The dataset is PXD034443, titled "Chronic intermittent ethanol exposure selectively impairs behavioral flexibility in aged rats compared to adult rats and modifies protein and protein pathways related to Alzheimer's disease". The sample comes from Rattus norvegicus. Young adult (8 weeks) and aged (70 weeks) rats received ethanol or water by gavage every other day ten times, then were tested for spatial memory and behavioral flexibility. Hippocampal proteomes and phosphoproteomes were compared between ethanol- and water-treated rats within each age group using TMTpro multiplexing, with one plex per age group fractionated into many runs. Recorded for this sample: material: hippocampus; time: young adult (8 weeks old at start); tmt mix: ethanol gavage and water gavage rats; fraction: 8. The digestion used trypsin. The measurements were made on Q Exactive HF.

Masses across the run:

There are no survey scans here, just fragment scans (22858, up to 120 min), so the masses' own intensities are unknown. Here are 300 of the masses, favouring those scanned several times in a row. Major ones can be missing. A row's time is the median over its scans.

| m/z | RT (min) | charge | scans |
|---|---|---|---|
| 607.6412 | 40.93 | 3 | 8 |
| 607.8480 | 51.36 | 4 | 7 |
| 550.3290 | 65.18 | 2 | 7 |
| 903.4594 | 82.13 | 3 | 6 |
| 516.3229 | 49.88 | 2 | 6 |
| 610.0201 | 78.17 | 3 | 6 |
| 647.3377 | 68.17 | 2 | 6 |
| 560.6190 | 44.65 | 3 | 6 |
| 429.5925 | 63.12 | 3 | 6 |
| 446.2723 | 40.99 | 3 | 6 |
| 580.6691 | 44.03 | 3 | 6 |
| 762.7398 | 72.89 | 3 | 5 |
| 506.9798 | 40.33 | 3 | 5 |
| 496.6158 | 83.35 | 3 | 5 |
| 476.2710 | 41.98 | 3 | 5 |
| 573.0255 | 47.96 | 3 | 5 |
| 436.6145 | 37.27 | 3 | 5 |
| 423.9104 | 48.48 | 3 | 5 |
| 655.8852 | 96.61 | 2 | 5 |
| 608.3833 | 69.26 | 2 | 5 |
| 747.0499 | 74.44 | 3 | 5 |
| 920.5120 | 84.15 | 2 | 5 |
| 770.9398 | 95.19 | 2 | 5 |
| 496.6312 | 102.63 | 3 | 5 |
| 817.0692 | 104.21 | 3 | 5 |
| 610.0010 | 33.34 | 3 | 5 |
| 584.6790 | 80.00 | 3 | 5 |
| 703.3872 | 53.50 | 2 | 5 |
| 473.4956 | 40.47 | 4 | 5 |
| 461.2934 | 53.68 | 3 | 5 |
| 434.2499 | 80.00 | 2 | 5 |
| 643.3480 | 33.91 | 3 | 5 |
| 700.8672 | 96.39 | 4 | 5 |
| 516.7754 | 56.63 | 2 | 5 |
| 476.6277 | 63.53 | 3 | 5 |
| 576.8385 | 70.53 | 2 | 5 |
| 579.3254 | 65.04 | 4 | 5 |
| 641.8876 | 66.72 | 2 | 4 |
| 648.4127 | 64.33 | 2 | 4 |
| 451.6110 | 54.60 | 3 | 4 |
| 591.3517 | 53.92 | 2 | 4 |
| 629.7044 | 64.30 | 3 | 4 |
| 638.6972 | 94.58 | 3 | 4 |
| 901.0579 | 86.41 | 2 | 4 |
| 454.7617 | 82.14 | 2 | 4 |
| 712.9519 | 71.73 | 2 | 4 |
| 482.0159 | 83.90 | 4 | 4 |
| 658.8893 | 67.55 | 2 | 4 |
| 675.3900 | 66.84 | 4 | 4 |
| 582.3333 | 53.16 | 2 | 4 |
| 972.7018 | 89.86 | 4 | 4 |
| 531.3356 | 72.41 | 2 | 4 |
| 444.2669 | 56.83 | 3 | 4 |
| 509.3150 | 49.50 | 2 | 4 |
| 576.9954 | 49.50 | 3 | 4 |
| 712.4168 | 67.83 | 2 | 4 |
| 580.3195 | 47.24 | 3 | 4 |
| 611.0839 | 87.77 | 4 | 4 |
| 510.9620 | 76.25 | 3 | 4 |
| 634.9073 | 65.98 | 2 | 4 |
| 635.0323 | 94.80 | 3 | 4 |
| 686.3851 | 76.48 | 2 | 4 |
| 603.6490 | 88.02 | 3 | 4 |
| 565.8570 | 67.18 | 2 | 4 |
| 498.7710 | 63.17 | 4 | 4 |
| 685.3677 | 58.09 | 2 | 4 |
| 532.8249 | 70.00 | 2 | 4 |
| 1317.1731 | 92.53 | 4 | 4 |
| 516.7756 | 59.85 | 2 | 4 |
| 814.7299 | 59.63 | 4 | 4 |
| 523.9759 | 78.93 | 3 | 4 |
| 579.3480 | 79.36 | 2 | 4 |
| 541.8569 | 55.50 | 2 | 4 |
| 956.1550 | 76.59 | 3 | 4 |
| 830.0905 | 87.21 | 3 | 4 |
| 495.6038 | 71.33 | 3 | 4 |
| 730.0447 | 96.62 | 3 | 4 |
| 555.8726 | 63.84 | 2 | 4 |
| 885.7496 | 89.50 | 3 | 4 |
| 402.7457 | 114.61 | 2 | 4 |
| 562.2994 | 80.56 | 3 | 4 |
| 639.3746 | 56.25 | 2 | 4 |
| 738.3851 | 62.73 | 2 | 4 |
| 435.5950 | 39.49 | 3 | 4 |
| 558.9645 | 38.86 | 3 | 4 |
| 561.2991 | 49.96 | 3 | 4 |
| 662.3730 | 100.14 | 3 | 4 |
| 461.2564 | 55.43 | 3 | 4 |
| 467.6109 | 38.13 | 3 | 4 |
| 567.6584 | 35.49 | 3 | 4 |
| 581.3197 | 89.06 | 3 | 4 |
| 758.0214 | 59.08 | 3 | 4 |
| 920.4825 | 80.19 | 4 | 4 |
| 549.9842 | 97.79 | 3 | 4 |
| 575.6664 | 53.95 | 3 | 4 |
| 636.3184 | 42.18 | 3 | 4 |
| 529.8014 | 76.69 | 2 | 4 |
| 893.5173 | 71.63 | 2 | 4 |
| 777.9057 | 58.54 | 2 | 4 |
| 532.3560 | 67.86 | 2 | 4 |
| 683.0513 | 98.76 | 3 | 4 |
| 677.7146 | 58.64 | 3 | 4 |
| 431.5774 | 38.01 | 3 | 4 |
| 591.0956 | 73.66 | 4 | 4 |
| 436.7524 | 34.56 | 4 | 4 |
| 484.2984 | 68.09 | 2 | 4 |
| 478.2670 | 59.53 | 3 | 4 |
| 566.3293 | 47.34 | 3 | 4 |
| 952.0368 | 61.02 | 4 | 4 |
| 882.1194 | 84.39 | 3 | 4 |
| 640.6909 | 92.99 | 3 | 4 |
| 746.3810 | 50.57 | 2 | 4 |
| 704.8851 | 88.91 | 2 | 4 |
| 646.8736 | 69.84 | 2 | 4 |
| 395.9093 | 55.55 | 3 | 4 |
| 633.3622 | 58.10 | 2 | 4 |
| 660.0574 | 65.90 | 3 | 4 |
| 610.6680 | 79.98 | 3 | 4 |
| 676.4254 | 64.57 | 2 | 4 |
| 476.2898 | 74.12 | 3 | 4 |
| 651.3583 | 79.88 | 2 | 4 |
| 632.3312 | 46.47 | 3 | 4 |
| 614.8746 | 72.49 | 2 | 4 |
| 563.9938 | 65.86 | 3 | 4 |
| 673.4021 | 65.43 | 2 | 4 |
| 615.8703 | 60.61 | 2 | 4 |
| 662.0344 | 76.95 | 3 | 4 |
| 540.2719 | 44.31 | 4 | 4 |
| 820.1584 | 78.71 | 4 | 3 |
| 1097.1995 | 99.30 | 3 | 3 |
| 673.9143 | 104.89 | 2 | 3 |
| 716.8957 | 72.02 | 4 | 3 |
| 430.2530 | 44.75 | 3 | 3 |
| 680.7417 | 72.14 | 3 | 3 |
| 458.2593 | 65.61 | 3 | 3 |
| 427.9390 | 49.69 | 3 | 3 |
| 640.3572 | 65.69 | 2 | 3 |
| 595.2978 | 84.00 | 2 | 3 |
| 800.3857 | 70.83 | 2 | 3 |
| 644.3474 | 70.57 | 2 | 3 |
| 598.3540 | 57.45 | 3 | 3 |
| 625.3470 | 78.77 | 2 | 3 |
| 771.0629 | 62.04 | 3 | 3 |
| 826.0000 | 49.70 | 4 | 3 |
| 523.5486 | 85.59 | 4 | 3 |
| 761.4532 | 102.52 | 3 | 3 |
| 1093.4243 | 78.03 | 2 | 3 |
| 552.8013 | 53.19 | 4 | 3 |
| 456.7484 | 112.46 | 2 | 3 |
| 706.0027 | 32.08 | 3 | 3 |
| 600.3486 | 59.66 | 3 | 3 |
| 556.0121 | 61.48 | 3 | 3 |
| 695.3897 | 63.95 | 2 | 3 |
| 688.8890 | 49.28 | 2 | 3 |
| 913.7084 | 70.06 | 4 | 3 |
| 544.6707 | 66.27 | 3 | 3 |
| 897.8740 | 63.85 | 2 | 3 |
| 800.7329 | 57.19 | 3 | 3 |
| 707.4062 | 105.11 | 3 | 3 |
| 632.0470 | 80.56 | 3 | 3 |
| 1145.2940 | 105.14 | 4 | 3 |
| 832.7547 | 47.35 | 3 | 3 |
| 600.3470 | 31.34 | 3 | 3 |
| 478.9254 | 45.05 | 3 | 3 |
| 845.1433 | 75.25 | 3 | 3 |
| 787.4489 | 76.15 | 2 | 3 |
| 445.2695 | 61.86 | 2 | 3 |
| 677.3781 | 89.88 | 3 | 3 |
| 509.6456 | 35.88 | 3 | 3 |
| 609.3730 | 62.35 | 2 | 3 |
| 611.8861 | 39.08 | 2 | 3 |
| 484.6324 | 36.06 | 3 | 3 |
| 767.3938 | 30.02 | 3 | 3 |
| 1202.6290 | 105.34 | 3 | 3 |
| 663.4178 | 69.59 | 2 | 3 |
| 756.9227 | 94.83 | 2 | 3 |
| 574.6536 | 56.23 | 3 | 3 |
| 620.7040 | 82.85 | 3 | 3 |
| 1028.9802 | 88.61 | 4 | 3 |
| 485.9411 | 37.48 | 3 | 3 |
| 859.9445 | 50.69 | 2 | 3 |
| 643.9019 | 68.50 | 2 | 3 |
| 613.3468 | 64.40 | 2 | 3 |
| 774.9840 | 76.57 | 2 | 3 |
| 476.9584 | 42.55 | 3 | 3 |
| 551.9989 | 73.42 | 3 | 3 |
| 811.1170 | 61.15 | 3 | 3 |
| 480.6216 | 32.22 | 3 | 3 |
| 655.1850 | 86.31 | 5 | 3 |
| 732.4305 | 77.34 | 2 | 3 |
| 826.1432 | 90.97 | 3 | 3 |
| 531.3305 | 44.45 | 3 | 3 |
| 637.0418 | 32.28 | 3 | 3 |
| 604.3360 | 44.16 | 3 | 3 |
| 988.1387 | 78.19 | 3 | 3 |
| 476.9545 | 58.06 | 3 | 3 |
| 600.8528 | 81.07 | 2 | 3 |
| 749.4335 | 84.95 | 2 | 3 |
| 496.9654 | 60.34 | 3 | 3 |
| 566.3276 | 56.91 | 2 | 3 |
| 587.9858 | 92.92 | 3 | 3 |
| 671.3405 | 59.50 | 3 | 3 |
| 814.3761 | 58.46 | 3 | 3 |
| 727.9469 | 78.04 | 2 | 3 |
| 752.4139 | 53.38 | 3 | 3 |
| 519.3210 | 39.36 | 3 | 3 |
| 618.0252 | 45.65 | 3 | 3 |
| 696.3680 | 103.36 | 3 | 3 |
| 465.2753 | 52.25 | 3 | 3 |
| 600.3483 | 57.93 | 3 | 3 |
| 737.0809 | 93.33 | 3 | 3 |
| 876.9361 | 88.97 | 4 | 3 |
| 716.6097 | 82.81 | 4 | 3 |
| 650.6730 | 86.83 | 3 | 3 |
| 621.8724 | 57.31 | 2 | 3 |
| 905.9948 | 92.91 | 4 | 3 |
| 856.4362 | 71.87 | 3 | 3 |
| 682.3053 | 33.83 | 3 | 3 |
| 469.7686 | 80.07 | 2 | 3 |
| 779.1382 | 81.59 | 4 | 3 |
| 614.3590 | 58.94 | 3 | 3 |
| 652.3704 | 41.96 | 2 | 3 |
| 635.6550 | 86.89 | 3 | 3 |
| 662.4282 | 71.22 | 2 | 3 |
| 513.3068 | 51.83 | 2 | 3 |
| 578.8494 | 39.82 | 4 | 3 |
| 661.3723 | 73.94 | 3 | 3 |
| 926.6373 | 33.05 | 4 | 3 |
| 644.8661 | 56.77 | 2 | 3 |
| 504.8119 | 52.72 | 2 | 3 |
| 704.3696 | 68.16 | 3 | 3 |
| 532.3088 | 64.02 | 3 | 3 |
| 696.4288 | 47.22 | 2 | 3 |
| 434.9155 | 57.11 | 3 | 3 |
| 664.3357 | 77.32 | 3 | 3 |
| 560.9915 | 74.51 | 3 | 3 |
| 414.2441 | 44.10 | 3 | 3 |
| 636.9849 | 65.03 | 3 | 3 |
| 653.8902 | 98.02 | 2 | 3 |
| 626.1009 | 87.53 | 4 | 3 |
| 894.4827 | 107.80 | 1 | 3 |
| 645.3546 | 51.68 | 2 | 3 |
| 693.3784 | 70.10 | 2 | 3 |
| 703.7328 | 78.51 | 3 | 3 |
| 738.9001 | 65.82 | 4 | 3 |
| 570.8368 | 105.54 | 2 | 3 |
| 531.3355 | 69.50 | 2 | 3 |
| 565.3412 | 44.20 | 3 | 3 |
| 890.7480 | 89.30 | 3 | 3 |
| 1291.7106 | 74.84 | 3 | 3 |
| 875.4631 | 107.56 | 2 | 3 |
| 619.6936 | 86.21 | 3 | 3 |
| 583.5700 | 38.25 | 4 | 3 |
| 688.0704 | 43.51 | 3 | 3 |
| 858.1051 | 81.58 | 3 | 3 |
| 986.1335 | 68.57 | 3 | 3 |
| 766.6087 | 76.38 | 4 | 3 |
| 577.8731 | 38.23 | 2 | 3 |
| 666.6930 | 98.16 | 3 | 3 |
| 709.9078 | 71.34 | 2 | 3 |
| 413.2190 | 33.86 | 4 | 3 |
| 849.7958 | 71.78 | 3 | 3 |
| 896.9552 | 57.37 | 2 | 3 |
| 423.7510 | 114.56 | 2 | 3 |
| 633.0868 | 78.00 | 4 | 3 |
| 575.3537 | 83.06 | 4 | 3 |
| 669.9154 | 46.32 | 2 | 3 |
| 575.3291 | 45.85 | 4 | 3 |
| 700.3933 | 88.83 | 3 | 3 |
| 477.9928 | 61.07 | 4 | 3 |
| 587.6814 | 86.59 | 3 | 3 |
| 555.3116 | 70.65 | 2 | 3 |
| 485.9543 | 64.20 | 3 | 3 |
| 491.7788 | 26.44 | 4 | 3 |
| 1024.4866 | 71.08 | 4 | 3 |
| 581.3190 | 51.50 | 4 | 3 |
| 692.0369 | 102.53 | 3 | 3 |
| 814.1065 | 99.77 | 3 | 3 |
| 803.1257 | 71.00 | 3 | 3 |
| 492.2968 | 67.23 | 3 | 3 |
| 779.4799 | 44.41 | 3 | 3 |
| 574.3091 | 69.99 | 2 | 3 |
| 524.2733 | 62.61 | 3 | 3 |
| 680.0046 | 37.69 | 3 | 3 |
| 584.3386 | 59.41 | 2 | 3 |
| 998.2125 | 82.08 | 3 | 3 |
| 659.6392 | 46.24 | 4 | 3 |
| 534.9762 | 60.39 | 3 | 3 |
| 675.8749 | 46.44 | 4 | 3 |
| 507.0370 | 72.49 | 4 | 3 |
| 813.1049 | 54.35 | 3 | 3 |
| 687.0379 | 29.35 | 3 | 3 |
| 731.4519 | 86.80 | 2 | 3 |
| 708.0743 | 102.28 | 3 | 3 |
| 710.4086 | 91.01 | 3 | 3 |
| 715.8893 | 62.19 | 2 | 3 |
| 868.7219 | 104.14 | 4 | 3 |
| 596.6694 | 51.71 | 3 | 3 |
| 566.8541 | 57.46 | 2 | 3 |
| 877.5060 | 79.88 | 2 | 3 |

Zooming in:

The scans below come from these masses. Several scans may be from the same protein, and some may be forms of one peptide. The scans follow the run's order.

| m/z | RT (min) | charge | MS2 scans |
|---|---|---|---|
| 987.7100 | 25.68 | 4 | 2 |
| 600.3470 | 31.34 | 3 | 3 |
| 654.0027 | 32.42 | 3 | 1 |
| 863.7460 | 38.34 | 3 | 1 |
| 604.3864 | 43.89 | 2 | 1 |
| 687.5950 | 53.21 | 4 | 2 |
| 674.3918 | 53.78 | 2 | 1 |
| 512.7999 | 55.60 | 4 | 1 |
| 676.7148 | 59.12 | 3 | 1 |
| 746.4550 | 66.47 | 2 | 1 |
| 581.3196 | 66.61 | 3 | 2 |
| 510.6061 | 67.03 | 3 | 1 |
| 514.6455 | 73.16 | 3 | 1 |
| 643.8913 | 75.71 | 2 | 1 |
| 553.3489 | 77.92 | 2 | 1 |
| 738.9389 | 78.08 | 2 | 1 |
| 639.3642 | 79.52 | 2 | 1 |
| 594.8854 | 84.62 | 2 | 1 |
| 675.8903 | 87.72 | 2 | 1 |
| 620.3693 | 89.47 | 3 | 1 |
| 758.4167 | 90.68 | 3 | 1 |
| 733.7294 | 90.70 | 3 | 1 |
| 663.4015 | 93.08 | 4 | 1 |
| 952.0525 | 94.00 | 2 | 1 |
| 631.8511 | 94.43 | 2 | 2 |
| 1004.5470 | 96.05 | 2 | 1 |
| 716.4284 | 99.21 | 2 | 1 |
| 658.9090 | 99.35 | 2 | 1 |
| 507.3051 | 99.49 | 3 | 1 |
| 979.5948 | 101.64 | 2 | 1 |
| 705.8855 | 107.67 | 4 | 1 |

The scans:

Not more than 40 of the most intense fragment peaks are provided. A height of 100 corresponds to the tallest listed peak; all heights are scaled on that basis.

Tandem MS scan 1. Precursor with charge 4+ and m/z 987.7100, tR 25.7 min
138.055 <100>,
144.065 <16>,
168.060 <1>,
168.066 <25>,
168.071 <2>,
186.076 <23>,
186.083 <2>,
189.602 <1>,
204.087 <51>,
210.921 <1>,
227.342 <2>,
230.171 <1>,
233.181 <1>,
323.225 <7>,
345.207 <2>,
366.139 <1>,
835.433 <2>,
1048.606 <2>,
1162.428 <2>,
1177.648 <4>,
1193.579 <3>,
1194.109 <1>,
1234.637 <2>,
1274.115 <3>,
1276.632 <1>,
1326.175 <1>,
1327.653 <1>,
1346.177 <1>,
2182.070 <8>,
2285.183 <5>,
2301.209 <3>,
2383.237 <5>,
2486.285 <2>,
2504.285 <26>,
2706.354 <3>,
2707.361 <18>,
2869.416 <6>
Interpretation: none found

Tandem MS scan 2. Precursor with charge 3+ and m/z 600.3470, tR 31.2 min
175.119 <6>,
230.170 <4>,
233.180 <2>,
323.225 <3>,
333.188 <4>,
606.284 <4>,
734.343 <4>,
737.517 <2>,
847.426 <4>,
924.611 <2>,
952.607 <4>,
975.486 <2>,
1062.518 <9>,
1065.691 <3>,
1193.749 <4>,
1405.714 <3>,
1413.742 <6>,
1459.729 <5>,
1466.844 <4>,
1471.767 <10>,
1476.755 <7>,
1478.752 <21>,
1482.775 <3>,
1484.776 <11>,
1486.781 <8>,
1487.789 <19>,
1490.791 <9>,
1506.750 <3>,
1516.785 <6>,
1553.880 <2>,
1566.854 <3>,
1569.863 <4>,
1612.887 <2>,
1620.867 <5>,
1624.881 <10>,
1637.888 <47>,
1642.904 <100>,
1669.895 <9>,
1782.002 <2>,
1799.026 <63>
Interpretation: (+304.21)-K(+304.21)SQLQGSESAR
Certainty: 90%
Peak assignments:
175.12 → y(1)
333.19 → y(3)
606.28 → y(6)
734.34 → y(7)
737.52 → b(1)
847.43 → y(8)
924.61 → a(3)
952.61 → b(3)
975.49 → y(9)
1062.52 → y(10)
1065.69 → b(4)
1193.75 → b(5)
1466.84 → b(8)
1553.88 → b(9)
1799.03 → precursor

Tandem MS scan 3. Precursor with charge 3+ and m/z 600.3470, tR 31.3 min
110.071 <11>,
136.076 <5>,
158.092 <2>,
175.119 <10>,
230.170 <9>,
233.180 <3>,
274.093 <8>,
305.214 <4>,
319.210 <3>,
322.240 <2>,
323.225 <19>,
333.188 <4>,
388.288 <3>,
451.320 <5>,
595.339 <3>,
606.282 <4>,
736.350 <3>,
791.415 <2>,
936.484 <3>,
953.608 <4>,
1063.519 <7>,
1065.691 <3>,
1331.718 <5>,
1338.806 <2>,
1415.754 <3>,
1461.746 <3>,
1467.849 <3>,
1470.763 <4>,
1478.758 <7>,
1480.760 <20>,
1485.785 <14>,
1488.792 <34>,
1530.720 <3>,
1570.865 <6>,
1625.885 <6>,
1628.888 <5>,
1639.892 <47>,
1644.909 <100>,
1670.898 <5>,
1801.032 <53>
Same precursor as scan 2 and at about the same time. The peaks in common include scan 2's b(4), y(1), y(3) and y(6).
Interpretation: (+304.21)-K(+304.21)SQLQGSESAR
Certainty: 90%
Peak assignments:
158.09 → y(1)-NH3
175.12 → y(1)
305.21 → intact tag
333.19 → y(3)
606.28 → y(6)
1065.69 → b(4)

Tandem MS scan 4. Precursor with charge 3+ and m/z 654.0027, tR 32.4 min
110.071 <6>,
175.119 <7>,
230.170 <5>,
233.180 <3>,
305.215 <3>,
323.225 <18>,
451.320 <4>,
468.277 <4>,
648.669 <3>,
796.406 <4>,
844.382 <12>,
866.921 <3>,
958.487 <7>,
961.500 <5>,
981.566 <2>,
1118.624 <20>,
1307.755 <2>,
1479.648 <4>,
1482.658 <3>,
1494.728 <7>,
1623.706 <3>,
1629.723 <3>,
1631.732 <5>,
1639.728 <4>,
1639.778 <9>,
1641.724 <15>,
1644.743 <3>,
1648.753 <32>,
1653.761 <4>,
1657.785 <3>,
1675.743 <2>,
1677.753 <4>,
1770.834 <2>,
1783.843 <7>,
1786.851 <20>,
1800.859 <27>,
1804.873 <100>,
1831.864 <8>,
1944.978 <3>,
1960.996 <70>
Interpretation: (+304.21)-SAEGGEMEEREK(+304.21)
Certainty: 60%
Other contenders: (+304.21)-MGGRGGC(+57.02)TVARSGFSR - 10%
Another sequence also explains some of the peaks.
Peak assignments for the first candidate:
305.22 → intact tag
451.32 → y(1)

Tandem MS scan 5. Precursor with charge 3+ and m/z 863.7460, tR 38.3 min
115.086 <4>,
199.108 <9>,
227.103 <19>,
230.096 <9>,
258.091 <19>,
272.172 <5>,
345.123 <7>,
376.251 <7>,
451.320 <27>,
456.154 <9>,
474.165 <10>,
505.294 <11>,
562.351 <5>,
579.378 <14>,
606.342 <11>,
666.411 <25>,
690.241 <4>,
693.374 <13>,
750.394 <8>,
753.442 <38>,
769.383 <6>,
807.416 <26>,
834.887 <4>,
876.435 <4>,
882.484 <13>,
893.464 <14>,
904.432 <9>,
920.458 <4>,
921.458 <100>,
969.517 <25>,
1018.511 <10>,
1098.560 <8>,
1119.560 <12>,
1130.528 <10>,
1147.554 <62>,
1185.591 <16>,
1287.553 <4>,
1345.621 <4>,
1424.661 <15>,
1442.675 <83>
Interpretation: (+304.21)-AETSGGNPEPC(+57.02)SESESSQK(+304.21)
Certainty: 99%
Peak assignments:
199.11 → int(PE-CO)
227.10 → int(PE)
230.10 → int(PC(+57.02)-CO)
258.09 → int(PC(+57.02))
345.12 → int(PC(+57.02)S)
376.25 → b(1)
451.32 → y(1)
474.17 → int(EPC(+57.02)S)
505.29 → b(2)
562.35 → y(2)-NH3
579.38 → y(2)
606.34 → b(3)
666.41 → y(3)
690.24 → int(PC(+57.02)SESE)
693.37 → b(4)
750.39 → b(5)
753.44 → y(4)
807.42 → b(6)
834.89 → y(12)++
882.48 → y(5)
893.46 → a(7)
904.43 → b(7)-NH3
921.46 → b(7)
969.52 → y(6)
1018.51 → b(8)
1098.56 → y(7)
1119.56 → a(9)
1130.53 → b(9)-NH3
1147.55 → b(9)
1185.59 → y(8)
1345.62 → y(9)
1424.66 → y(10)-H2O
1442.68 → y(10)

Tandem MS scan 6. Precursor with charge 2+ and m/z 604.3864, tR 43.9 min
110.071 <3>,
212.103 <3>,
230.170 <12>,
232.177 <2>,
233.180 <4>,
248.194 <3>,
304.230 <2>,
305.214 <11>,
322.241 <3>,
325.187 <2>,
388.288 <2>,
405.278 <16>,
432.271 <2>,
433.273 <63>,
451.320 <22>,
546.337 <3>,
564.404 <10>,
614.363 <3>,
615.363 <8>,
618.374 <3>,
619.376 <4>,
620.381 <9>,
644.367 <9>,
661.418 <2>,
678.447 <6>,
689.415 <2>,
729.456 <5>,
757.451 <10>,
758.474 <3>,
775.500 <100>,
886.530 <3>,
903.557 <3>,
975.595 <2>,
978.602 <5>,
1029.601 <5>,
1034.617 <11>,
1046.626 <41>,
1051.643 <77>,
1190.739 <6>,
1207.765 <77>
Interpretation: no peptide assigned

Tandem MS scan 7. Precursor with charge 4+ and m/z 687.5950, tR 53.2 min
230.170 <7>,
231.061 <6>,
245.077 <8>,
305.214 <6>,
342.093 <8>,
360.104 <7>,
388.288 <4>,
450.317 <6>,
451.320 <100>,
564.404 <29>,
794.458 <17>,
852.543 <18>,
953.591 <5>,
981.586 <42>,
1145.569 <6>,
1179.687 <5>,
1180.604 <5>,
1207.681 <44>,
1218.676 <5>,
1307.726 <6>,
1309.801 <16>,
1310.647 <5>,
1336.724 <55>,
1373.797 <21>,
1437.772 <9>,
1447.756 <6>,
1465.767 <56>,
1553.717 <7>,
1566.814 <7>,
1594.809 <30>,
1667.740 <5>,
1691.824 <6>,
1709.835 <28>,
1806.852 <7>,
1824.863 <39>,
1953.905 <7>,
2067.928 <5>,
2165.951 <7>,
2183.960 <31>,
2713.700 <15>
Interpretation: (+304.21)-K(+304.21)DEPEEEEDDEDDLK(+304.21)
Certainty: 99%
Peak assignments:
231.06 → int(DD)
245.08 → int(DE)
305.21 → intact tag
342.09 → int(EDD-H2O)
360.10 → int(EDD)
451.32 → y(1)
564.40 → y(2)
794.46 → y(4)
852.54 → b(2)
953.59 → a(3)
981.59 → b(3)
1179.69 → a(5)
1207.68 → b(5)
1336.72 → b(6)
1437.77 → a(7)
1447.76 → b(7)-H2O
1465.77 → b(7)
1566.81 → a(8)
1594.81 → b(8)
1691.82 → b(9)-H2O
1709.84 → b(9)
1806.85 → b(10)-H2O
1824.86 → b(10)
1953.91 → b(11)
2165.95 → b(13)-H2O
2183.96 → b(13)

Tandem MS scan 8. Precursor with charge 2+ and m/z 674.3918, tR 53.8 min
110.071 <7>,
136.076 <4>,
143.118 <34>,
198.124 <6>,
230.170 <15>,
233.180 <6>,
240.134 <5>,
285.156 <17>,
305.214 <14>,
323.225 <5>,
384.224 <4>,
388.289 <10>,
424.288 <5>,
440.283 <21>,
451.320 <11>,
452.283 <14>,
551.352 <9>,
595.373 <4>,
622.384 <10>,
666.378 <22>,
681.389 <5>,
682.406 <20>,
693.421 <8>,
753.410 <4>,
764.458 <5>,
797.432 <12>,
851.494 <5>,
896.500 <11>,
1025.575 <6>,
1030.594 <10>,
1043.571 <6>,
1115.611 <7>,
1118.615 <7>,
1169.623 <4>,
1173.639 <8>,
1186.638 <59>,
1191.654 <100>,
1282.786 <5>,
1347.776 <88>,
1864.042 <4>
Interpretation: (+304.21)-FVDSK(+304.21)SG
Certainty: 90%
Peak assignments:
305.21 → intact tag
424.29 → a(1)
452.28 → b(1)
551.35 → b(2)
595.37 → y(3)
666.38 → b(3)
682.41 → y(4)
753.41 → b(4)
797.43 → y(5)
896.50 → y(6)
1347.78 → precursor

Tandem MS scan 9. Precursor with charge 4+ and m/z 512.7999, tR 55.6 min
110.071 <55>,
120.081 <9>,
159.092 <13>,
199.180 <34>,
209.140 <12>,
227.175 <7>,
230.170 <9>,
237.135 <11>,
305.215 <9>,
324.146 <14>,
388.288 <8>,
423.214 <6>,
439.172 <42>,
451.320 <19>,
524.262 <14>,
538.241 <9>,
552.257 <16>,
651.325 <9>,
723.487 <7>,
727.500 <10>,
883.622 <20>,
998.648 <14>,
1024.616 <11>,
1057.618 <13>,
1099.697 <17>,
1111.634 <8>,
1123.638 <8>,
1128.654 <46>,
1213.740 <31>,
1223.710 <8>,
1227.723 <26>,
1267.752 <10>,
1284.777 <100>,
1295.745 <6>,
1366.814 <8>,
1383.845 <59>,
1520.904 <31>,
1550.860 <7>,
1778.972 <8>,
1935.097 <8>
Interpretation: ILDWHVANTDK(+304.21)K(+304.21)
Certainty: 99%
Peak assignments:
110.07 → immonium H
159.09 → immonium W
199.18 → a(2)
209.14 → int(HV-CO)
227.18 → b(2)
237.14 → int(HV)
305.22 → intact tag
324.15 → int(WH)
423.21 → int(WHV)
439.17 → int(DWH)
451.32 → y(1)
538.24 → int(DWHV)
552.26 → int(LDWH)
883.62 → y(2)
998.65 → y(3)
1099.70 → y(4)
1213.74 → y(5)
1267.75 → y(6)-NH3
1284.78 → y(6)
1366.81 → y(7)-NH3
1383.85 → y(7)
1520.90 → y(8)
1935.10 → y(11)

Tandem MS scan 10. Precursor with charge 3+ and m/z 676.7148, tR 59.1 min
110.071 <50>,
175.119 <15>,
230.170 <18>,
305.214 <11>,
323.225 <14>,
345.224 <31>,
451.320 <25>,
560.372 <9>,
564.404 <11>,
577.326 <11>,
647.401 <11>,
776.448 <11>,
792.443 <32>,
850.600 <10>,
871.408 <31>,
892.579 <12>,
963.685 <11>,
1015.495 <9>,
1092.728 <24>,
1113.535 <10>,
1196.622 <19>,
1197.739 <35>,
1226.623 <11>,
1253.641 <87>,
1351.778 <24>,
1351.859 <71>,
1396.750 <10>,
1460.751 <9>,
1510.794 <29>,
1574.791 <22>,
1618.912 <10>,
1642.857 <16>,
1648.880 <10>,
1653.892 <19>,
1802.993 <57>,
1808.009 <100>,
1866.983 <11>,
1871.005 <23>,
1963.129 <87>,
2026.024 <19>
Interpretation: (+304.21)-K(+304.21)IIEPM(+15.99)AC(+57.02)DGLR via the M+1 peak
Certainty: 60%
Peak assignments:
175.12 → y(1)
305.21 → intact tag
345.22 → y(3)
850.60 → b(2)
871.41 → y(8)-CH4SO
963.69 → b(3)
1092.73 → b(4)
1113.54 → y(10)-CH4SO
1226.62 → y(11)-CH4SO
1618.91 → b(9)-CH4SO

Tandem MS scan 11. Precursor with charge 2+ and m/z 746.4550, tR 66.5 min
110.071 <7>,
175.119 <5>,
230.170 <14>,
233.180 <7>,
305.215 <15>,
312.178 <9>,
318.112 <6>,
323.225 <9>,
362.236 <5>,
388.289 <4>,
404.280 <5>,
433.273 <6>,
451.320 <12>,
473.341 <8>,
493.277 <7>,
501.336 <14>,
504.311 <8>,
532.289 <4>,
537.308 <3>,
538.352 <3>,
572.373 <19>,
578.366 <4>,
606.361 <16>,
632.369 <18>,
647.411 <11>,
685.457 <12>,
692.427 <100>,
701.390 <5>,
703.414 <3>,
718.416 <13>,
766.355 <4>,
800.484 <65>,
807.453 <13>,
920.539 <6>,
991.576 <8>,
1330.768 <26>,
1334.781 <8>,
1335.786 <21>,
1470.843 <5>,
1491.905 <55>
Interpretation: (+304.21)-PVALDPGSK(+304.21)
Certainty: 99%
Peak assignments:
305.22 → intact tag
451.32 → y(1)
473.34 → a(2)
501.34 → b(2)
537.31 → y(8)-NH3++
538.35 → y(2)
572.37 → b(3)
685.46 → b(4)
692.43 → y(4)
800.48 → b(5)
807.45 → y(5)
920.54 → y(6)
991.58 → y(7)
1491.91 → precursor

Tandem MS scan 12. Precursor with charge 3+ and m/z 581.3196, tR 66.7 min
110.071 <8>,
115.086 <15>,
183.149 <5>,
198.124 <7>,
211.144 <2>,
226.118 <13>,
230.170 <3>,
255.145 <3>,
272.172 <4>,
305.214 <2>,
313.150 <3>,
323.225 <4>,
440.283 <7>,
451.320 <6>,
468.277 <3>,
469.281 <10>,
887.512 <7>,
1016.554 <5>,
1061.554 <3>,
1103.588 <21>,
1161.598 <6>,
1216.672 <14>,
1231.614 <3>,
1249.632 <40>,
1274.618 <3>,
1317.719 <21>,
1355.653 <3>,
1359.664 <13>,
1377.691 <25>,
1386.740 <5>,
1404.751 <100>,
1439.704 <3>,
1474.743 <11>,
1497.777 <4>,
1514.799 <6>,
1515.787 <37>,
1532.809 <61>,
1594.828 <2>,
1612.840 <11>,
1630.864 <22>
Interpretation: no confident match

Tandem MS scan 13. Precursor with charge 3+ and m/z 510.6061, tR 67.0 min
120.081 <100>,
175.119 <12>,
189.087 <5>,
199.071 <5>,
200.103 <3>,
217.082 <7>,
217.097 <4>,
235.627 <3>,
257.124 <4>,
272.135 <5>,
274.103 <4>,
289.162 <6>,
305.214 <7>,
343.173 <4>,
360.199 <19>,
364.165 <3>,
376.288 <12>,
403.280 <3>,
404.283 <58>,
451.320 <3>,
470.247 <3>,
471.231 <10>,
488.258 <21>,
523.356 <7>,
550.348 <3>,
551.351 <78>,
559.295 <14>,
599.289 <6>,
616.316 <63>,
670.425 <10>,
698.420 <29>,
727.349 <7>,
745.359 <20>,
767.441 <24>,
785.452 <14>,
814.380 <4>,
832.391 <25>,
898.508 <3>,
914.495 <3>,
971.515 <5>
Interpretation: (+304.21)-VFFSEGAQANR
Certainty: 99%
Peak assignments:
120.08 → immonium F
175.12 → y(1)
189.09 → int(SE-CO)
199.07 → int(SE-H2O)
200.10 → int(AQ)
217.08 → int(SE)
257.12 → int(GAQ)
272.14 → y(2)-NH3
274.10 → int(SEG)
289.16 → y(2)
305.21 → intact tag
343.17 → y(3)-NH3
360.20 → y(3)
376.29 → a(1)
404.28 → b(1)
470.25 → y(4)-H2O
471.23 → y(4)-NH3
488.26 → y(4)
523.36 → a(2)
551.35 → b(2)
559.30 → y(5)
599.29 → y(6)-NH3
616.32 → y(6)
670.43 → a(3)
698.42 → b(3)
727.35 → y(7)-H2O
745.36 → y(7)
767.44 → b(4)-H2O
785.45 → b(4)
814.38 → y(8)-H2O
832.39 → y(8)
914.50 → b(5)
971.52 → b(6)

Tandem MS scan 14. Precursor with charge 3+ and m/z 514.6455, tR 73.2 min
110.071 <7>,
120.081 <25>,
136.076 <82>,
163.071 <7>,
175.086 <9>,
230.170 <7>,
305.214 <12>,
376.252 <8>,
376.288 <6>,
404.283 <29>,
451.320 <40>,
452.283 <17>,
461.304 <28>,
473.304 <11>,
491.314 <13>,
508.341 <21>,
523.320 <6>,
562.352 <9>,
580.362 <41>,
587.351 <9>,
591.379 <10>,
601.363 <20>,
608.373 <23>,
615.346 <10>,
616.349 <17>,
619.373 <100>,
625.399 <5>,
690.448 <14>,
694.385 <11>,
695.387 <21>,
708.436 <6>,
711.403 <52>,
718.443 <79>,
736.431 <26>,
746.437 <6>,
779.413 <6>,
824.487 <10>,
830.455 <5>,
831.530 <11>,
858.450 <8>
Interpretation: (+304.21)-VSQVIMEK(+304.21)
Certainty: 99%
Peak assignments:
305.21 → intact tag
376.29 → a(1)
404.28 → b(1)
451.32 → y(1)
473.30 → b(2)-H2O
491.31 → b(2)
562.35 → y(2)-H2O
580.36 → y(2)
591.38 → a(3)
601.36 → b(3)-H2O
619.37 → b(3)
690.45 → a(4)
711.40 → y(3)
718.44 → b(4)
824.49 → y(4)
831.53 → b(5)

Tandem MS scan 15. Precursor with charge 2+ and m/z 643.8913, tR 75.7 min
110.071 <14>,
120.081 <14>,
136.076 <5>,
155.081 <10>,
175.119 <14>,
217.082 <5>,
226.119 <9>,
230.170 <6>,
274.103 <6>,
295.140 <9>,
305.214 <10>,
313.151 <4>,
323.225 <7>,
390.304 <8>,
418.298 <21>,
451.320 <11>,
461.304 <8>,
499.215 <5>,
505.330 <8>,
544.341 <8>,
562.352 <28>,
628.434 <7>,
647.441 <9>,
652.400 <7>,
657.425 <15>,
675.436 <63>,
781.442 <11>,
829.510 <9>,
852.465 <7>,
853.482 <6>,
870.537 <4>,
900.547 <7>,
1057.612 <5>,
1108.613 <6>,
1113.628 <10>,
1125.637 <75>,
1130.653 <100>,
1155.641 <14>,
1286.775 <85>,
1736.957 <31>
Interpretation: (+304.21)-LPLQNLER
Certainty: 90%
Peak assignments:
175.12 → y(1)
305.21 → intact tag
390.30 → a(1)
418.30 → b(1)
628.43 → b(3)
852.47 → y(7)-NH3
870.54 → b(5)
1286.78 → precursor

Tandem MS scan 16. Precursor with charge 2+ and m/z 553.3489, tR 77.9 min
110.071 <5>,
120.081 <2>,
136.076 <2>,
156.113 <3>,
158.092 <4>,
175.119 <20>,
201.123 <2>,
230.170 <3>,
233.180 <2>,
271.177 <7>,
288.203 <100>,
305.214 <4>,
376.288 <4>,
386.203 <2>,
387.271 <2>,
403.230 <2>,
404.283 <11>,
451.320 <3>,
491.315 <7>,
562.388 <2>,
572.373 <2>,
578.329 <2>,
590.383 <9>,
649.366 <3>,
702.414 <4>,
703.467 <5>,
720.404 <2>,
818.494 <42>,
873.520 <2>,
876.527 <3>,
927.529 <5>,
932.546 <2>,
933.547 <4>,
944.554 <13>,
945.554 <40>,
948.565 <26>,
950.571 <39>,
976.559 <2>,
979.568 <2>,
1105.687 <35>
Interpretation: (+304.21)-VSVLDLR
Certainty: 50%
Other contenders: (+304.21)-VSVIDIR - 50%
The I/L forms fit the peaks equally well.
Peak assignments for the first candidate:
158.09 → y(1)-NH3
175.12 → y(1)
271.18 → y(2)-NH3
288.20 → y(2)
305.21 → intact tag
376.29 → a(1)
386.20 → y(3)-NH3
403.23 → y(3)
404.28 → b(1)
491.32 → b(2)
562.39 → a(3)
572.37 → b(3)-H2O
590.38 → b(3)
702.41 → y(6)
703.47 → b(4)
818.49 → b(5)
1105.69 → precursor

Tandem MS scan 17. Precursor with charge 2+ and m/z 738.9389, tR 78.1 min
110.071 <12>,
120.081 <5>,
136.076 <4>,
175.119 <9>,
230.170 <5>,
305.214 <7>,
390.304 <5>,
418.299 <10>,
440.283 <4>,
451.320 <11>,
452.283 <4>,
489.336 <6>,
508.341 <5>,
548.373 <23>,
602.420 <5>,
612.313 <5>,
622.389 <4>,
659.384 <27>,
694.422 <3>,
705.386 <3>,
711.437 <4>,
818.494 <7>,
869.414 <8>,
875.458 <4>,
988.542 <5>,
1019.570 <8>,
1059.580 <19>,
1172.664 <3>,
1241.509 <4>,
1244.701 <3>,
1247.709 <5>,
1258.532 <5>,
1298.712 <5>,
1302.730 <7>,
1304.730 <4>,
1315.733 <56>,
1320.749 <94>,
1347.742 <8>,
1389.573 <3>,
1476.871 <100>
Interpretation: (+304.21)-IALTDNSLVAR
Certainty: 99%
Peak assignments:
175.12 → y(1)
305.21 → intact tag
390.30 → a(1)
418.30 → b(1)
489.34 → b(2)
602.42 → b(3)
659.38 → y(6)
818.49 → b(5)
875.46 → y(8)
988.54 → y(9)
1019.57 → b(7)
1059.58 → y(10)
1476.87 → precursor

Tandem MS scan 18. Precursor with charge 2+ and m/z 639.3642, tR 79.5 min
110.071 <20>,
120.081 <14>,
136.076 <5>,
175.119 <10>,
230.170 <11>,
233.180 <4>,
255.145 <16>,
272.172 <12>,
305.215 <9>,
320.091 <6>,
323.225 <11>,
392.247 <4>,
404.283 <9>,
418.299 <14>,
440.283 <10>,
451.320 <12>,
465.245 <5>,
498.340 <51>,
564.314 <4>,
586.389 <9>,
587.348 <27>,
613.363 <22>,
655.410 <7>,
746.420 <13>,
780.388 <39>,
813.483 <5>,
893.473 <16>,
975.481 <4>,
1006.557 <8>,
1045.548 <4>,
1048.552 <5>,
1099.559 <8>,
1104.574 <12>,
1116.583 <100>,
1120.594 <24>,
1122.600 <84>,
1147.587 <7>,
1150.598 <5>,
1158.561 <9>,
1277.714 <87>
Interpretation: (+304.21)-C(+57.02)VTDLLPR
Certainty: 99%
Peak assignments:
175.12 → y(1)
255.15 → y(2)-NH3
272.17 → y(2)
305.22 → intact tag
465.25 → b(1)
498.34 → y(4)
564.31 → b(2)
613.36 → y(5)
780.39 → b(4)
813.48 → y(7)
893.47 → b(5)
1006.56 → b(6)
1277.71 → precursor

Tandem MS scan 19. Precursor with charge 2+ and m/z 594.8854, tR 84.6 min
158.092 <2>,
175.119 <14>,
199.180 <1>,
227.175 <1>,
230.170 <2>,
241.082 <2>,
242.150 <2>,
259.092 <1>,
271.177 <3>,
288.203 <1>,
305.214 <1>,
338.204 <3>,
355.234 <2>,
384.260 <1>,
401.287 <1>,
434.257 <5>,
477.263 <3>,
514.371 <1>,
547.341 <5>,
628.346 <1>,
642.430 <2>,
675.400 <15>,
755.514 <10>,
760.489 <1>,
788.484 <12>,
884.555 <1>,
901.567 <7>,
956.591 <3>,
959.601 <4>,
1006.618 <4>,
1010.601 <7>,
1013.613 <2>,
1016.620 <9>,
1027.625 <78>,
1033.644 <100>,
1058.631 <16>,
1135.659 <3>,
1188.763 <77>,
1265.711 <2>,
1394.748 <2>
Interpretation: (+304.21)-EIQILLR
Certainty: 99%
Peak assignments:
158.09 → y(1)-NH3
175.12 → y(1)
271.18 → y(2)-NH3
288.20 → y(2)
305.21 → intact tag
384.26 → y(3)-NH3
401.29 → y(3)
434.26 → b(1)
514.37 → y(4)
547.34 → b(2)
642.43 → y(5)
675.40 → b(3)
755.51 → y(6)
760.49 → a(4)
788.48 → b(4)
901.57 → b(5)
1188.76 → precursor

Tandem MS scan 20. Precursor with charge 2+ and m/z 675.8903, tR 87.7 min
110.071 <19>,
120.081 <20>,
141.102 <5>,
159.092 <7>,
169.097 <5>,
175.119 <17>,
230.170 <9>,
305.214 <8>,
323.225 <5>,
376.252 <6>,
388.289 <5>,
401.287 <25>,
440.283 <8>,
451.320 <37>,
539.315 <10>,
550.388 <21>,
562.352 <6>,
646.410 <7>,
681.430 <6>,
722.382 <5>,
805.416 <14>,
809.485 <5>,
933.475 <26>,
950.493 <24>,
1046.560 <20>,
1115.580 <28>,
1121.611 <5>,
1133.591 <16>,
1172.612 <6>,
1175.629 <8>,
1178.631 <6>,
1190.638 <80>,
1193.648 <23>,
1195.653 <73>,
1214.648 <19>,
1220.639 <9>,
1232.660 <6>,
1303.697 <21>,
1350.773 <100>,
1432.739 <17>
Interpretation: (+304.21)-GSIC(+57.02)LDILR
Certainty: 90%
Peak assignments:
175.12 → y(1)
305.21 → intact tag
401.29 → y(3)
562.35 → b(3)
722.38 → b(4)
950.49 → b(6)
1350.77 → precursor

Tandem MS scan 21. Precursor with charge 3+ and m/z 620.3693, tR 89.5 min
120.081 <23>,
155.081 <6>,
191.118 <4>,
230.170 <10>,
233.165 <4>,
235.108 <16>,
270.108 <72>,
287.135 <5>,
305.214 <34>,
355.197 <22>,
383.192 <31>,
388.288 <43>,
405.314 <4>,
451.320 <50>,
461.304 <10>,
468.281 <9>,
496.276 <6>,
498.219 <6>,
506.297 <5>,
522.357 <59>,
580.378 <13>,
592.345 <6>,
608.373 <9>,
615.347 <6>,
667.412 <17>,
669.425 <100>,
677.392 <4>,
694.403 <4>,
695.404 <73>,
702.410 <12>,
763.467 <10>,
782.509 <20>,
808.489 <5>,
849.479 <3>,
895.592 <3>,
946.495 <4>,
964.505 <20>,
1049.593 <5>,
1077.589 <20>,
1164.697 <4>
Interpretation: DFK(+304.21)PGDLIFAK(+304.21)
Certainty: 99%
Peak assignments:
120.08 → immonium F
155.08 → int(PG)
235.11 → a(2)
270.11 → int(PGD)
305.21 → intact tag
383.19 → int(PGDL)
451.32 → y(1)
496.28 → int(PGDLI)
522.36 → y(2)
580.38 → int(FK(+304.21))
667.41 → a(3)
669.43 → y(3)
677.39 → b(3)-H2O
695.40 → b(3)
702.41 → int(K(+304.21)PGD)
782.51 → y(4)
849.48 → b(5)
895.59 → y(5)
946.50 → b(6)-H2O
964.51 → b(6)
1049.59 → a(7)
1077.59 → b(7)
1164.70 → y(8)

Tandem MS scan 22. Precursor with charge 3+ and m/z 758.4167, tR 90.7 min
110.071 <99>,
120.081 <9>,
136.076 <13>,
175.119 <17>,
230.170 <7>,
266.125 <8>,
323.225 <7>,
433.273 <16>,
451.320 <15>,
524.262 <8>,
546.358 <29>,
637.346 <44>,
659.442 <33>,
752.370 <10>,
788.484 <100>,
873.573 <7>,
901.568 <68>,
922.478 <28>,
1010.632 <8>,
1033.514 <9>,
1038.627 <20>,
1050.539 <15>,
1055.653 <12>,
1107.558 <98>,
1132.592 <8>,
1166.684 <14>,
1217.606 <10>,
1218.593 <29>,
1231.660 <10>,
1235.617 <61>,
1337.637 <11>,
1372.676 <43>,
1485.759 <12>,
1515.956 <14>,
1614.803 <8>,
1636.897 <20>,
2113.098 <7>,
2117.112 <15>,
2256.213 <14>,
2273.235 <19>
Interpretation: (+304.21)-QLLELHQGQGLDIYWR
Certainty: 99%
Peak assignments:
110.07 → immonium H
136.08 → immonium Y
175.12 → y(1)
266.13 → int(HQ)
433.27 → b(1)
524.26 → y(3)
546.36 → b(2)
637.35 → y(4)
659.44 → b(3)
752.37 → y(5)
788.48 → b(4)
873.57 → a(5)
901.57 → b(5)
922.48 → y(7)
1010.63 → a(6)
1033.51 → y(8)-NH3
1038.63 → b(6)
1050.54 → y(8)
1107.56 → y(9)
1166.68 → b(7)
1217.61 → y(10)-H2O
1218.59 → y(10)-NH3
1235.62 → y(10)
1372.68 → y(11)
1485.76 → y(12)
1614.80 → y(13)
1636.90 → b(12)
2273.24 → precursor

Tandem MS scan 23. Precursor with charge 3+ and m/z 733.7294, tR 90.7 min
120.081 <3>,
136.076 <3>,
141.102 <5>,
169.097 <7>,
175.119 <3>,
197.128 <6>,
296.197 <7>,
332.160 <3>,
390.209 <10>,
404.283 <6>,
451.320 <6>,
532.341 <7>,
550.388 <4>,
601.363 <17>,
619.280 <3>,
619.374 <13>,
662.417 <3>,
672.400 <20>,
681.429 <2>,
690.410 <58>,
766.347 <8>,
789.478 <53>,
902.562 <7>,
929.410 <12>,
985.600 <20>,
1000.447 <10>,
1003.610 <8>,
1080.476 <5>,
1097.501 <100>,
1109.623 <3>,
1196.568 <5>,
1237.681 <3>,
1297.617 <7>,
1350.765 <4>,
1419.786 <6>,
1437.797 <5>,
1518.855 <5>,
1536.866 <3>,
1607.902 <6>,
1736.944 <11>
Interpretation: (+304.21)-VQSAVITVPAYFNDSQR
Certainty: 99%
Peak assignments:
120.08 → immonium F
136.08 → immonium Y
141.10 → int(PA-CO)
169.10 → int(PA)
175.12 → y(1)
197.13 → int(VP)
332.16 → int(PAY)
390.21 → y(3)
404.28 → b(1)
532.34 → b(2)
601.36 → b(3)-H2O
619.28 → y(5)
619.37 → b(3)
662.42 → a(4)
672.40 → b(4)-H2O
690.41 → b(4)
766.35 → y(6)
789.48 → b(5)
902.56 → b(6)
929.41 → y(7)
985.60 → b(7)-H2O
1000.45 → y(8)
1003.61 → b(7)
1080.48 → y(9)-NH3
1097.50 → y(9)
1196.57 → y(10)
1297.62 → y(11)

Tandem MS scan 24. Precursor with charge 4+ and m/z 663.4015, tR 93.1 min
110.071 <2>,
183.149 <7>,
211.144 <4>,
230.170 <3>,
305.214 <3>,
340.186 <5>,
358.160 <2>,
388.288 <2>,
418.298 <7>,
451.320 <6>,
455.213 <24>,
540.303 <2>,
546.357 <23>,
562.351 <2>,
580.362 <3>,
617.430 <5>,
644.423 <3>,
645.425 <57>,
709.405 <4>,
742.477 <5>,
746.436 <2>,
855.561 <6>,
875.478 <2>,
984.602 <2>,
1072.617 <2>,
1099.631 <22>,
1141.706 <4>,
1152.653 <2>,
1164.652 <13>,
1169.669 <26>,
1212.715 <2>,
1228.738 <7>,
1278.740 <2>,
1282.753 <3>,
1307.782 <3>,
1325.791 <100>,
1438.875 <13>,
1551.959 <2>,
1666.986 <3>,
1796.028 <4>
Interpretation: (+304.21)-IQVPIEDILPSK(+304.21)EEK(+304.21)
Certainty: 99%
Peak assignments:
183.15 → int(PI-CO)
211.14 → int(PI)
305.21 → intact tag
340.19 → int(PIE)
358.16 → int(IED)
418.30 → b(1)
451.32 → y(1)
455.21 → int(PIED)
546.36 → b(2)
562.35 → y(2)-H2O
580.36 → y(2)
617.43 → a(3)
645.43 → b(3)
709.41 → y(3)
742.48 → b(4)
746.44 → int(PSK(+304.21)E)
855.56 → b(5)
875.48 → int(PSK(+304.21)EE)
984.60 → b(6)
1099.63 → b(7)
1141.71 → y(4)
1212.72 → b(8)
1228.74 → y(5)
1307.78 → b(9)-H2O
1325.79 → b(9)
1438.88 → y(7)
1551.96 → y(8)
1666.99 → y(9)
1796.03 → y(10)

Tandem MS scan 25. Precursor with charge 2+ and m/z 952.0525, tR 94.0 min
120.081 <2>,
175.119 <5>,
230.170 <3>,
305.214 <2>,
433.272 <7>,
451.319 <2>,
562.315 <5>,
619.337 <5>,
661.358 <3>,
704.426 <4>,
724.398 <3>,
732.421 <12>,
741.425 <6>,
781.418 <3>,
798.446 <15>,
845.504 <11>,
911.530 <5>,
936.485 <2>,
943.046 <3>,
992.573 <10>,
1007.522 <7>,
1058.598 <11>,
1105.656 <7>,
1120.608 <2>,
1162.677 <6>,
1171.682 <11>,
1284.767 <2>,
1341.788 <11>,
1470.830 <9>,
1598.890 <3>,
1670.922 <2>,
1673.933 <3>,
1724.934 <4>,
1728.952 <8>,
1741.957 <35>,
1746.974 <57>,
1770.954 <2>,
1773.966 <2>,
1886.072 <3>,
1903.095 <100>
Interpretation: (+304.21)-QEGIIFIGPPSTAIR
Certainty: 99%
Peak assignments:
120.08 → immonium F
175.12 → y(1)
305.21 → intact tag
433.27 → b(1)
562.32 → b(2)
619.34 → b(3)
704.43 → a(4)
724.40 → y(7)-NH3
732.42 → b(4)
741.43 → y(7)
781.42 → y(8)-NH3
798.45 → y(8)
845.50 → b(5)
911.53 → y(9)
943.05 → precursor-H2O++
992.57 → b(6)
1058.60 → y(10)
1105.66 → b(7)
1162.68 → b(8)
1171.68 → y(11)
1284.77 → y(12)
1341.79 → y(13)
1470.83 → y(14)
1903.10 → precursor

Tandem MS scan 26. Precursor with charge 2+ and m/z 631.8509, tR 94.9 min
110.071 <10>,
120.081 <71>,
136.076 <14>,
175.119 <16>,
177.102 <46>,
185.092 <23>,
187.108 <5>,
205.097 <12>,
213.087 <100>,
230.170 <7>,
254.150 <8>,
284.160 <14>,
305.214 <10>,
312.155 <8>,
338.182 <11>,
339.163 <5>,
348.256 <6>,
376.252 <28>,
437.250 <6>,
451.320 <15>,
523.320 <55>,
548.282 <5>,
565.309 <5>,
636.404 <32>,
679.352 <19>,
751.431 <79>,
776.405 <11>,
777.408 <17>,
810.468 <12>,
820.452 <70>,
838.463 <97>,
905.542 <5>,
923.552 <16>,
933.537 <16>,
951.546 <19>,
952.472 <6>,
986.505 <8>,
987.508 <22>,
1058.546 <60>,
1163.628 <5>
Interpretation: unassigned

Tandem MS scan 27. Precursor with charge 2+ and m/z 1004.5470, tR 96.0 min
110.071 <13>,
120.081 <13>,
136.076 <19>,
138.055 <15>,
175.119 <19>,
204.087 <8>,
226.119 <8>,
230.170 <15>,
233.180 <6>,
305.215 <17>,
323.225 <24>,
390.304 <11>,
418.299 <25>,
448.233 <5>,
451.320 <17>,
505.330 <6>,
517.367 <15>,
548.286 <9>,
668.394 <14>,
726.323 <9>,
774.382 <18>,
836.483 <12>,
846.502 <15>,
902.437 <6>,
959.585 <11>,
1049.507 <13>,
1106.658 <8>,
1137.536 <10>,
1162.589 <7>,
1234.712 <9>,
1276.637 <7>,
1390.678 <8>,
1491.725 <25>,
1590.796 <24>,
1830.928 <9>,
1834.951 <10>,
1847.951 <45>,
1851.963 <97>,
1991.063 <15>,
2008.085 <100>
Interpretation: (+304.21)-LVTNNIFQPEIMER
Certainty: 99%
Peak assignments:
120.08 → immonium F
175.12 → y(1)
305.22 → intact tag
390.30 → a(1)
418.30 → b(1)
517.37 → b(2)
548.29 → y(4)
774.38 → y(6)
846.50 → b(5)
902.44 → y(7)
959.59 → b(6)
1049.51 → y(8)
1106.66 → b(7)
1162.59 → y(9)
1234.71 → b(8)
1276.64 → y(10)
1390.68 → y(11)
1491.73 → y(12)
1590.80 → y(13)
2008.09 → precursor

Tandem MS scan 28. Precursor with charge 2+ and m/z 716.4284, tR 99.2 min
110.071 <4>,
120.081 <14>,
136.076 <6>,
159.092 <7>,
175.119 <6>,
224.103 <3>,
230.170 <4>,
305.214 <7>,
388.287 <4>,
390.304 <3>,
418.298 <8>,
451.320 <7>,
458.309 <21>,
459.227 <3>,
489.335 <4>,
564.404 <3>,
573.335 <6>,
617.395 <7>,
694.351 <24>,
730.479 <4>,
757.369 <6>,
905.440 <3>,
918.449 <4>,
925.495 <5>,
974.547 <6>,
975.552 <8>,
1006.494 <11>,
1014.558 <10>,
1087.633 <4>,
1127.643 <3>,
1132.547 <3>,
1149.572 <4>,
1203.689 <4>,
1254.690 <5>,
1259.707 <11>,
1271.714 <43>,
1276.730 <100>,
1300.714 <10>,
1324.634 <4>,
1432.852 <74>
Interpretation: (+304.21)-LAQLEDLIGR
Certainty: 99%
Peak assignments:
175.12 → y(1)
305.21 → intact tag
390.30 → a(1)
418.30 → b(1)
458.31 → y(4)
489.34 → b(2)
573.34 → y(5)
617.40 → b(3)
730.48 → b(4)
974.55 → b(6)
1014.56 → y(9)
1087.63 → b(7)

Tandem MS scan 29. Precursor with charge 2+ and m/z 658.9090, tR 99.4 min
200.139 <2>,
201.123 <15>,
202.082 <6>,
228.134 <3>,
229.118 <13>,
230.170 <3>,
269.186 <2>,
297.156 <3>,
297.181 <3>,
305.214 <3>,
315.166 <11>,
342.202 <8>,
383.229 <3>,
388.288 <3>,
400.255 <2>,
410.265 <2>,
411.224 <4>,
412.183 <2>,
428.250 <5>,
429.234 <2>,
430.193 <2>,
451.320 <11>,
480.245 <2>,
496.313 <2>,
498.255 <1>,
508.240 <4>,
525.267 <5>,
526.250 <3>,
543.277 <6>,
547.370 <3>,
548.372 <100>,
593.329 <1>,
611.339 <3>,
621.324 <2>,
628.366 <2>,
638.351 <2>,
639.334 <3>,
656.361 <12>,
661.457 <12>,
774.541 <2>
Interpretation: DILSNLIPK(+304.21)
Certainty: 99%
Peak assignments:
200.14 → int(NL-CO)
201.12 → a(2)
202.08 → int(SN)
228.13 → int(NL)
229.12 → b(2)
297.16 → int(LSN-H2O)
305.21 → intact tag
315.17 → int(LSN)
342.20 → b(3)
411.22 → b(4)-H2O
428.25 → int(ILSN)
429.23 → b(4)
451.32 → y(1)
525.27 → b(5)-H2O
526.25 → b(5)-NH3
543.28 → b(5)
548.37 → y(2)
628.37 → a(6)
638.35 → b(6)-H2O
639.33 → b(6)-NH3
656.36 → b(6)
661.46 → y(3)
774.54 → y(4)

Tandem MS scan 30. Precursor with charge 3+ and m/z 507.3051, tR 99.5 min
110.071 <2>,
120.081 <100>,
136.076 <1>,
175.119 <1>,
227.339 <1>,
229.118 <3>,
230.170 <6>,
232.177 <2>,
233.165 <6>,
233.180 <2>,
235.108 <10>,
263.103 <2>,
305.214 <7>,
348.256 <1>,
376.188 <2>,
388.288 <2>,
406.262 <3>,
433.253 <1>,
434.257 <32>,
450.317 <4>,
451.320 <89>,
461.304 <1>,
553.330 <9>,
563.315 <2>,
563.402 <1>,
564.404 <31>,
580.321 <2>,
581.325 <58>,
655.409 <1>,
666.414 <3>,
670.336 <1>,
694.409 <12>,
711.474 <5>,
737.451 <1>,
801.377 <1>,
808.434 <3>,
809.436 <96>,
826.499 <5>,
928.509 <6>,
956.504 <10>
Interpretation: (+304.21)-EFIDFLK(+304.21)
Certainty: 99%
Peak assignments:
120.08 → immonium F
229.12 → int(ID)
235.11 → int(DF-CO)
263.10 → int(DF)
305.21 → intact tag
376.19 → int(FID)
406.26 → a(1)
434.26 → b(1)
451.32 → y(1)
553.33 → a(2)
563.32 → b(2)-H2O
564.40 → y(2)
581.33 → b(2)
666.41 → a(3)
694.41 → b(3)
711.47 → y(3)
809.44 → b(4)
826.50 → y(4)
928.51 → a(5)
956.50 → b(5)

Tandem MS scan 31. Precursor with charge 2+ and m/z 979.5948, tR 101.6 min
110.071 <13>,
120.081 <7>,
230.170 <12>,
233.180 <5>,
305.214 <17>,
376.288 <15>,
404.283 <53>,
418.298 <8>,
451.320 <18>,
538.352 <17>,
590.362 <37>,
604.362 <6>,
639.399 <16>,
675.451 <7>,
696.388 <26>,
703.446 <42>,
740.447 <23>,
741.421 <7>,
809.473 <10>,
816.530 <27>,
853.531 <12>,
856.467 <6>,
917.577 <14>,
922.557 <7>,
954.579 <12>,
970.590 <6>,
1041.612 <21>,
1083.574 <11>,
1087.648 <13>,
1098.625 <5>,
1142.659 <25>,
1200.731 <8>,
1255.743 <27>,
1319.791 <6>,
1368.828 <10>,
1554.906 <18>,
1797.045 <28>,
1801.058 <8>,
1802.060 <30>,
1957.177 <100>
Interpretation: (+304.21)-VWILTSTLTTSK(+304.21)
Certainty: 99%
Peak assignments:
305.21 → intact tag
376.29 → a(1)
404.28 → b(1)
451.32 → y(1)
538.35 → y(2)
590.36 → b(2)
639.40 → y(3)
675.45 → a(3)
703.45 → b(3)
740.45 → y(4)
816.53 → b(4)
853.53 → y(5)
917.58 → b(5)
954.58 → y(6)
970.59 → precursor-H2O++
1041.61 → y(7)
1087.65 → b(7)-H2O
1142.66 → y(8)
1200.73 → b(8)-H2O
1255.74 → y(9)
1319.79 → b(9)
1368.83 → y(10)
1554.91 → y(11)

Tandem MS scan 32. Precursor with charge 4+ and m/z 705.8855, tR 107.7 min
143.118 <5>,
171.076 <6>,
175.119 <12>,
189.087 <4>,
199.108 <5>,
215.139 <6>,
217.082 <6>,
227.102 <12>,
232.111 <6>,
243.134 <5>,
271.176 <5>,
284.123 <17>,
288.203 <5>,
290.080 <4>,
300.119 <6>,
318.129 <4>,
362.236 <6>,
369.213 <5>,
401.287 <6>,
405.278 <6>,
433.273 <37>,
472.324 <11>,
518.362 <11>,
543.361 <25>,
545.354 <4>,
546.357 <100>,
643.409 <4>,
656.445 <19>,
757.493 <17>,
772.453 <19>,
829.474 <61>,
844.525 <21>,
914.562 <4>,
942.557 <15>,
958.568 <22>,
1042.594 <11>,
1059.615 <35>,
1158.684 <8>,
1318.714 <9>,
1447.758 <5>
Interpretation: (+304.21)-GALPEGITSELEC(+57.02)VTNSTLAAIIR via the M+1 peak
Certainty: 99%
Peak assignments:
171.08 → int(TS-H2O)
175.12 → y(1)
189.09 → int(TS)
199.11 → int(PE-CO)
215.14 → int(IT)
217.08 → int(SE)
227.10 → int(PE)
243.13 → int(EL)
271.18 → y(2)-NH3
284.12 → int(PEG)
288.20 → y(2)
290.08 → int(EC(+57.02))
300.12 → int(TSE-H2O)
318.13 → int(TSE)
362.24 → b(1)
401.29 → y(3)
405.28 → a(2)
433.27 → b(2)
472.32 → y(4)
518.36 → a(3)
543.36 → y(5)
546.36 → b(3)
643.41 → b(4)
656.45 → y(6)
757.49 → y(7)
772.45 → b(5)
829.47 → b(6)
844.53 → y(8)
914.56 → a(7)
942.56 → b(7)
958.57 → y(9)
1042.59 → y(10)-NH3
1059.62 → y(10)
1158.68 → y(11)
1318.71 → y(12)
1447.76 → y(13)

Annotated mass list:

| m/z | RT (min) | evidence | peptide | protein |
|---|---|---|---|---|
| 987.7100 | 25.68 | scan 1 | unassigned | - |
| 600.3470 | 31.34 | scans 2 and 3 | (+304.21)-K(+304.21)SQLQGSESAR | Hdgfl2 |
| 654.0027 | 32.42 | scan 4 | (+304.21)-SAEGGEMEEREK(+304.21) (uncertain) | Atp2b3, if the peptide is right |
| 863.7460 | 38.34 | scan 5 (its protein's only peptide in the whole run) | (+304.21)-AETSGGNPEPC(+57.02)SESESSQK(+304.21) | Peak1 (rests on one peptide) |
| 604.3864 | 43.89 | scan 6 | unassigned | - |
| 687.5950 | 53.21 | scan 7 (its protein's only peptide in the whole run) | (+304.21)-K(+304.21)DEPEEEEDDEDDLK(+304.21) | Wnk2 (rests on one peptide) |
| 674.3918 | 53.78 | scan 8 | (+304.21)-FVDSK(+304.21)SG | Cs |
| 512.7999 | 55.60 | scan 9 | ILDWHVANTDK(+304.21)K(+304.21) | Taldo1 |
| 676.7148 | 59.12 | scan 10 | (+304.21)-K(+304.21)IIEPM(+15.99)AC(+57.02)DGLR via the M+1 peak (uncertain) | Atp2b3, if the peptide is right |
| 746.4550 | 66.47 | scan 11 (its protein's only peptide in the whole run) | (+304.21)-PVALDPGSK(+304.21) | Rpn1 (rests on one peptide) |
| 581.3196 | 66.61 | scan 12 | unassigned | - |
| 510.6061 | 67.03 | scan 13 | (+304.21)-VFFSEGAQANR | Mccc1 |
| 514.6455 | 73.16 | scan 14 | (+304.21)-VSQVIMEK(+304.21) | Psip1 |
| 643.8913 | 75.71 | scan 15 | (+304.21)-LPLQNLER | KIAA1671 homolog (A0A0G2JZ88) |
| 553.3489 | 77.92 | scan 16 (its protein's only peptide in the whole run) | (+304.21)-VSVLDLR (I or L uncertain) | Tmem132a (rests on one peptide) |
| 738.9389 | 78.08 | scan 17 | (+304.21)-IALTDNSLVAR | Rpl7 |
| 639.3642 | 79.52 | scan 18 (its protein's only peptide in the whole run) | (+304.21)-C(+57.02)VTDLLPR | Ppm1k (rests on one peptide) |
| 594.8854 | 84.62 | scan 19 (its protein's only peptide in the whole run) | (+304.21)-EIQILLR | Mapk3 (rests on one peptide) |
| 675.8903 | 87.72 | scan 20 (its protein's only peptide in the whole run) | (+304.21)-GSIC(+57.02)LDILR | Ube2d1 (or a close relative) (rests on one peptide) |
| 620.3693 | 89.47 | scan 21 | DFK(+304.21)PGDLIFAK(+304.21) | Psip1 |
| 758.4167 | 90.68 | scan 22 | (+304.21)-QLLELHQGQGLDIYWR | Ggps1 |
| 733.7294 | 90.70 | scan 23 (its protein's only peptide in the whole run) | (+304.21)-VQSAVITVPAYFNDSQR | Hspa2 (rests on one peptide) |
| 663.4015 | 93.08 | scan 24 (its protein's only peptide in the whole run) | (+304.21)-IQVPIEDILPSK(+304.21)EEK(+304.21) | Ncoa7 (rests on one peptide) |
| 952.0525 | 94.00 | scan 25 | (+304.21)-QEGIIFIGPPSTAIR | Mccc1 |
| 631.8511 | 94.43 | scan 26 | unassigned | - |
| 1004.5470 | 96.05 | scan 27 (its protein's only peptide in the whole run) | (+304.21)-LVTNNIFQPEIMER | Erbin (rests on one peptide) |
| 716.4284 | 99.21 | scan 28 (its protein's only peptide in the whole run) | (+304.21)-LAQLEDLIGR | Trpm3 (rests on one peptide) |
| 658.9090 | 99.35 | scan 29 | DILSNLIPK(+304.21) | Cs |
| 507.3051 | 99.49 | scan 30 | (+304.21)-EFIDFLK(+304.21) | Rabgef1 |
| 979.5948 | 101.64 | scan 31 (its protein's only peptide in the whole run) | (+304.21)-VWILTSTLTTSK(+304.21) | Mapk8ip3 (rests on one peptide) |
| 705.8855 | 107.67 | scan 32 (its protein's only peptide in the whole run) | (+304.21)-GALPEGITSELEC(+57.02)VTNSTLAAIIR via the M+1 peak | Wasf3 (rests on one peptide) |

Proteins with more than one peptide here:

- Scans 8 and 29: 2 peptides of Citrate synthase, mitochondrial (Cs, Q8VHF5). These scans cover residues 35-43 and 460-466 of its 466 residues.
- Scans 13 and 25: 2 peptides of Methylcrotonoyl-CoA carboxylase subunit alpha, mitochondrial (Mccc1, Q5I0C3). These scans cover residues 140-154 and 693-703 of its 715 residues.
- Scans 14 and 21: 2 peptides of PC4 and SFRS1-interacting protein (Psip1, Q812D1). These scans cover residues 4-14 and 406-413 of its 528 residues.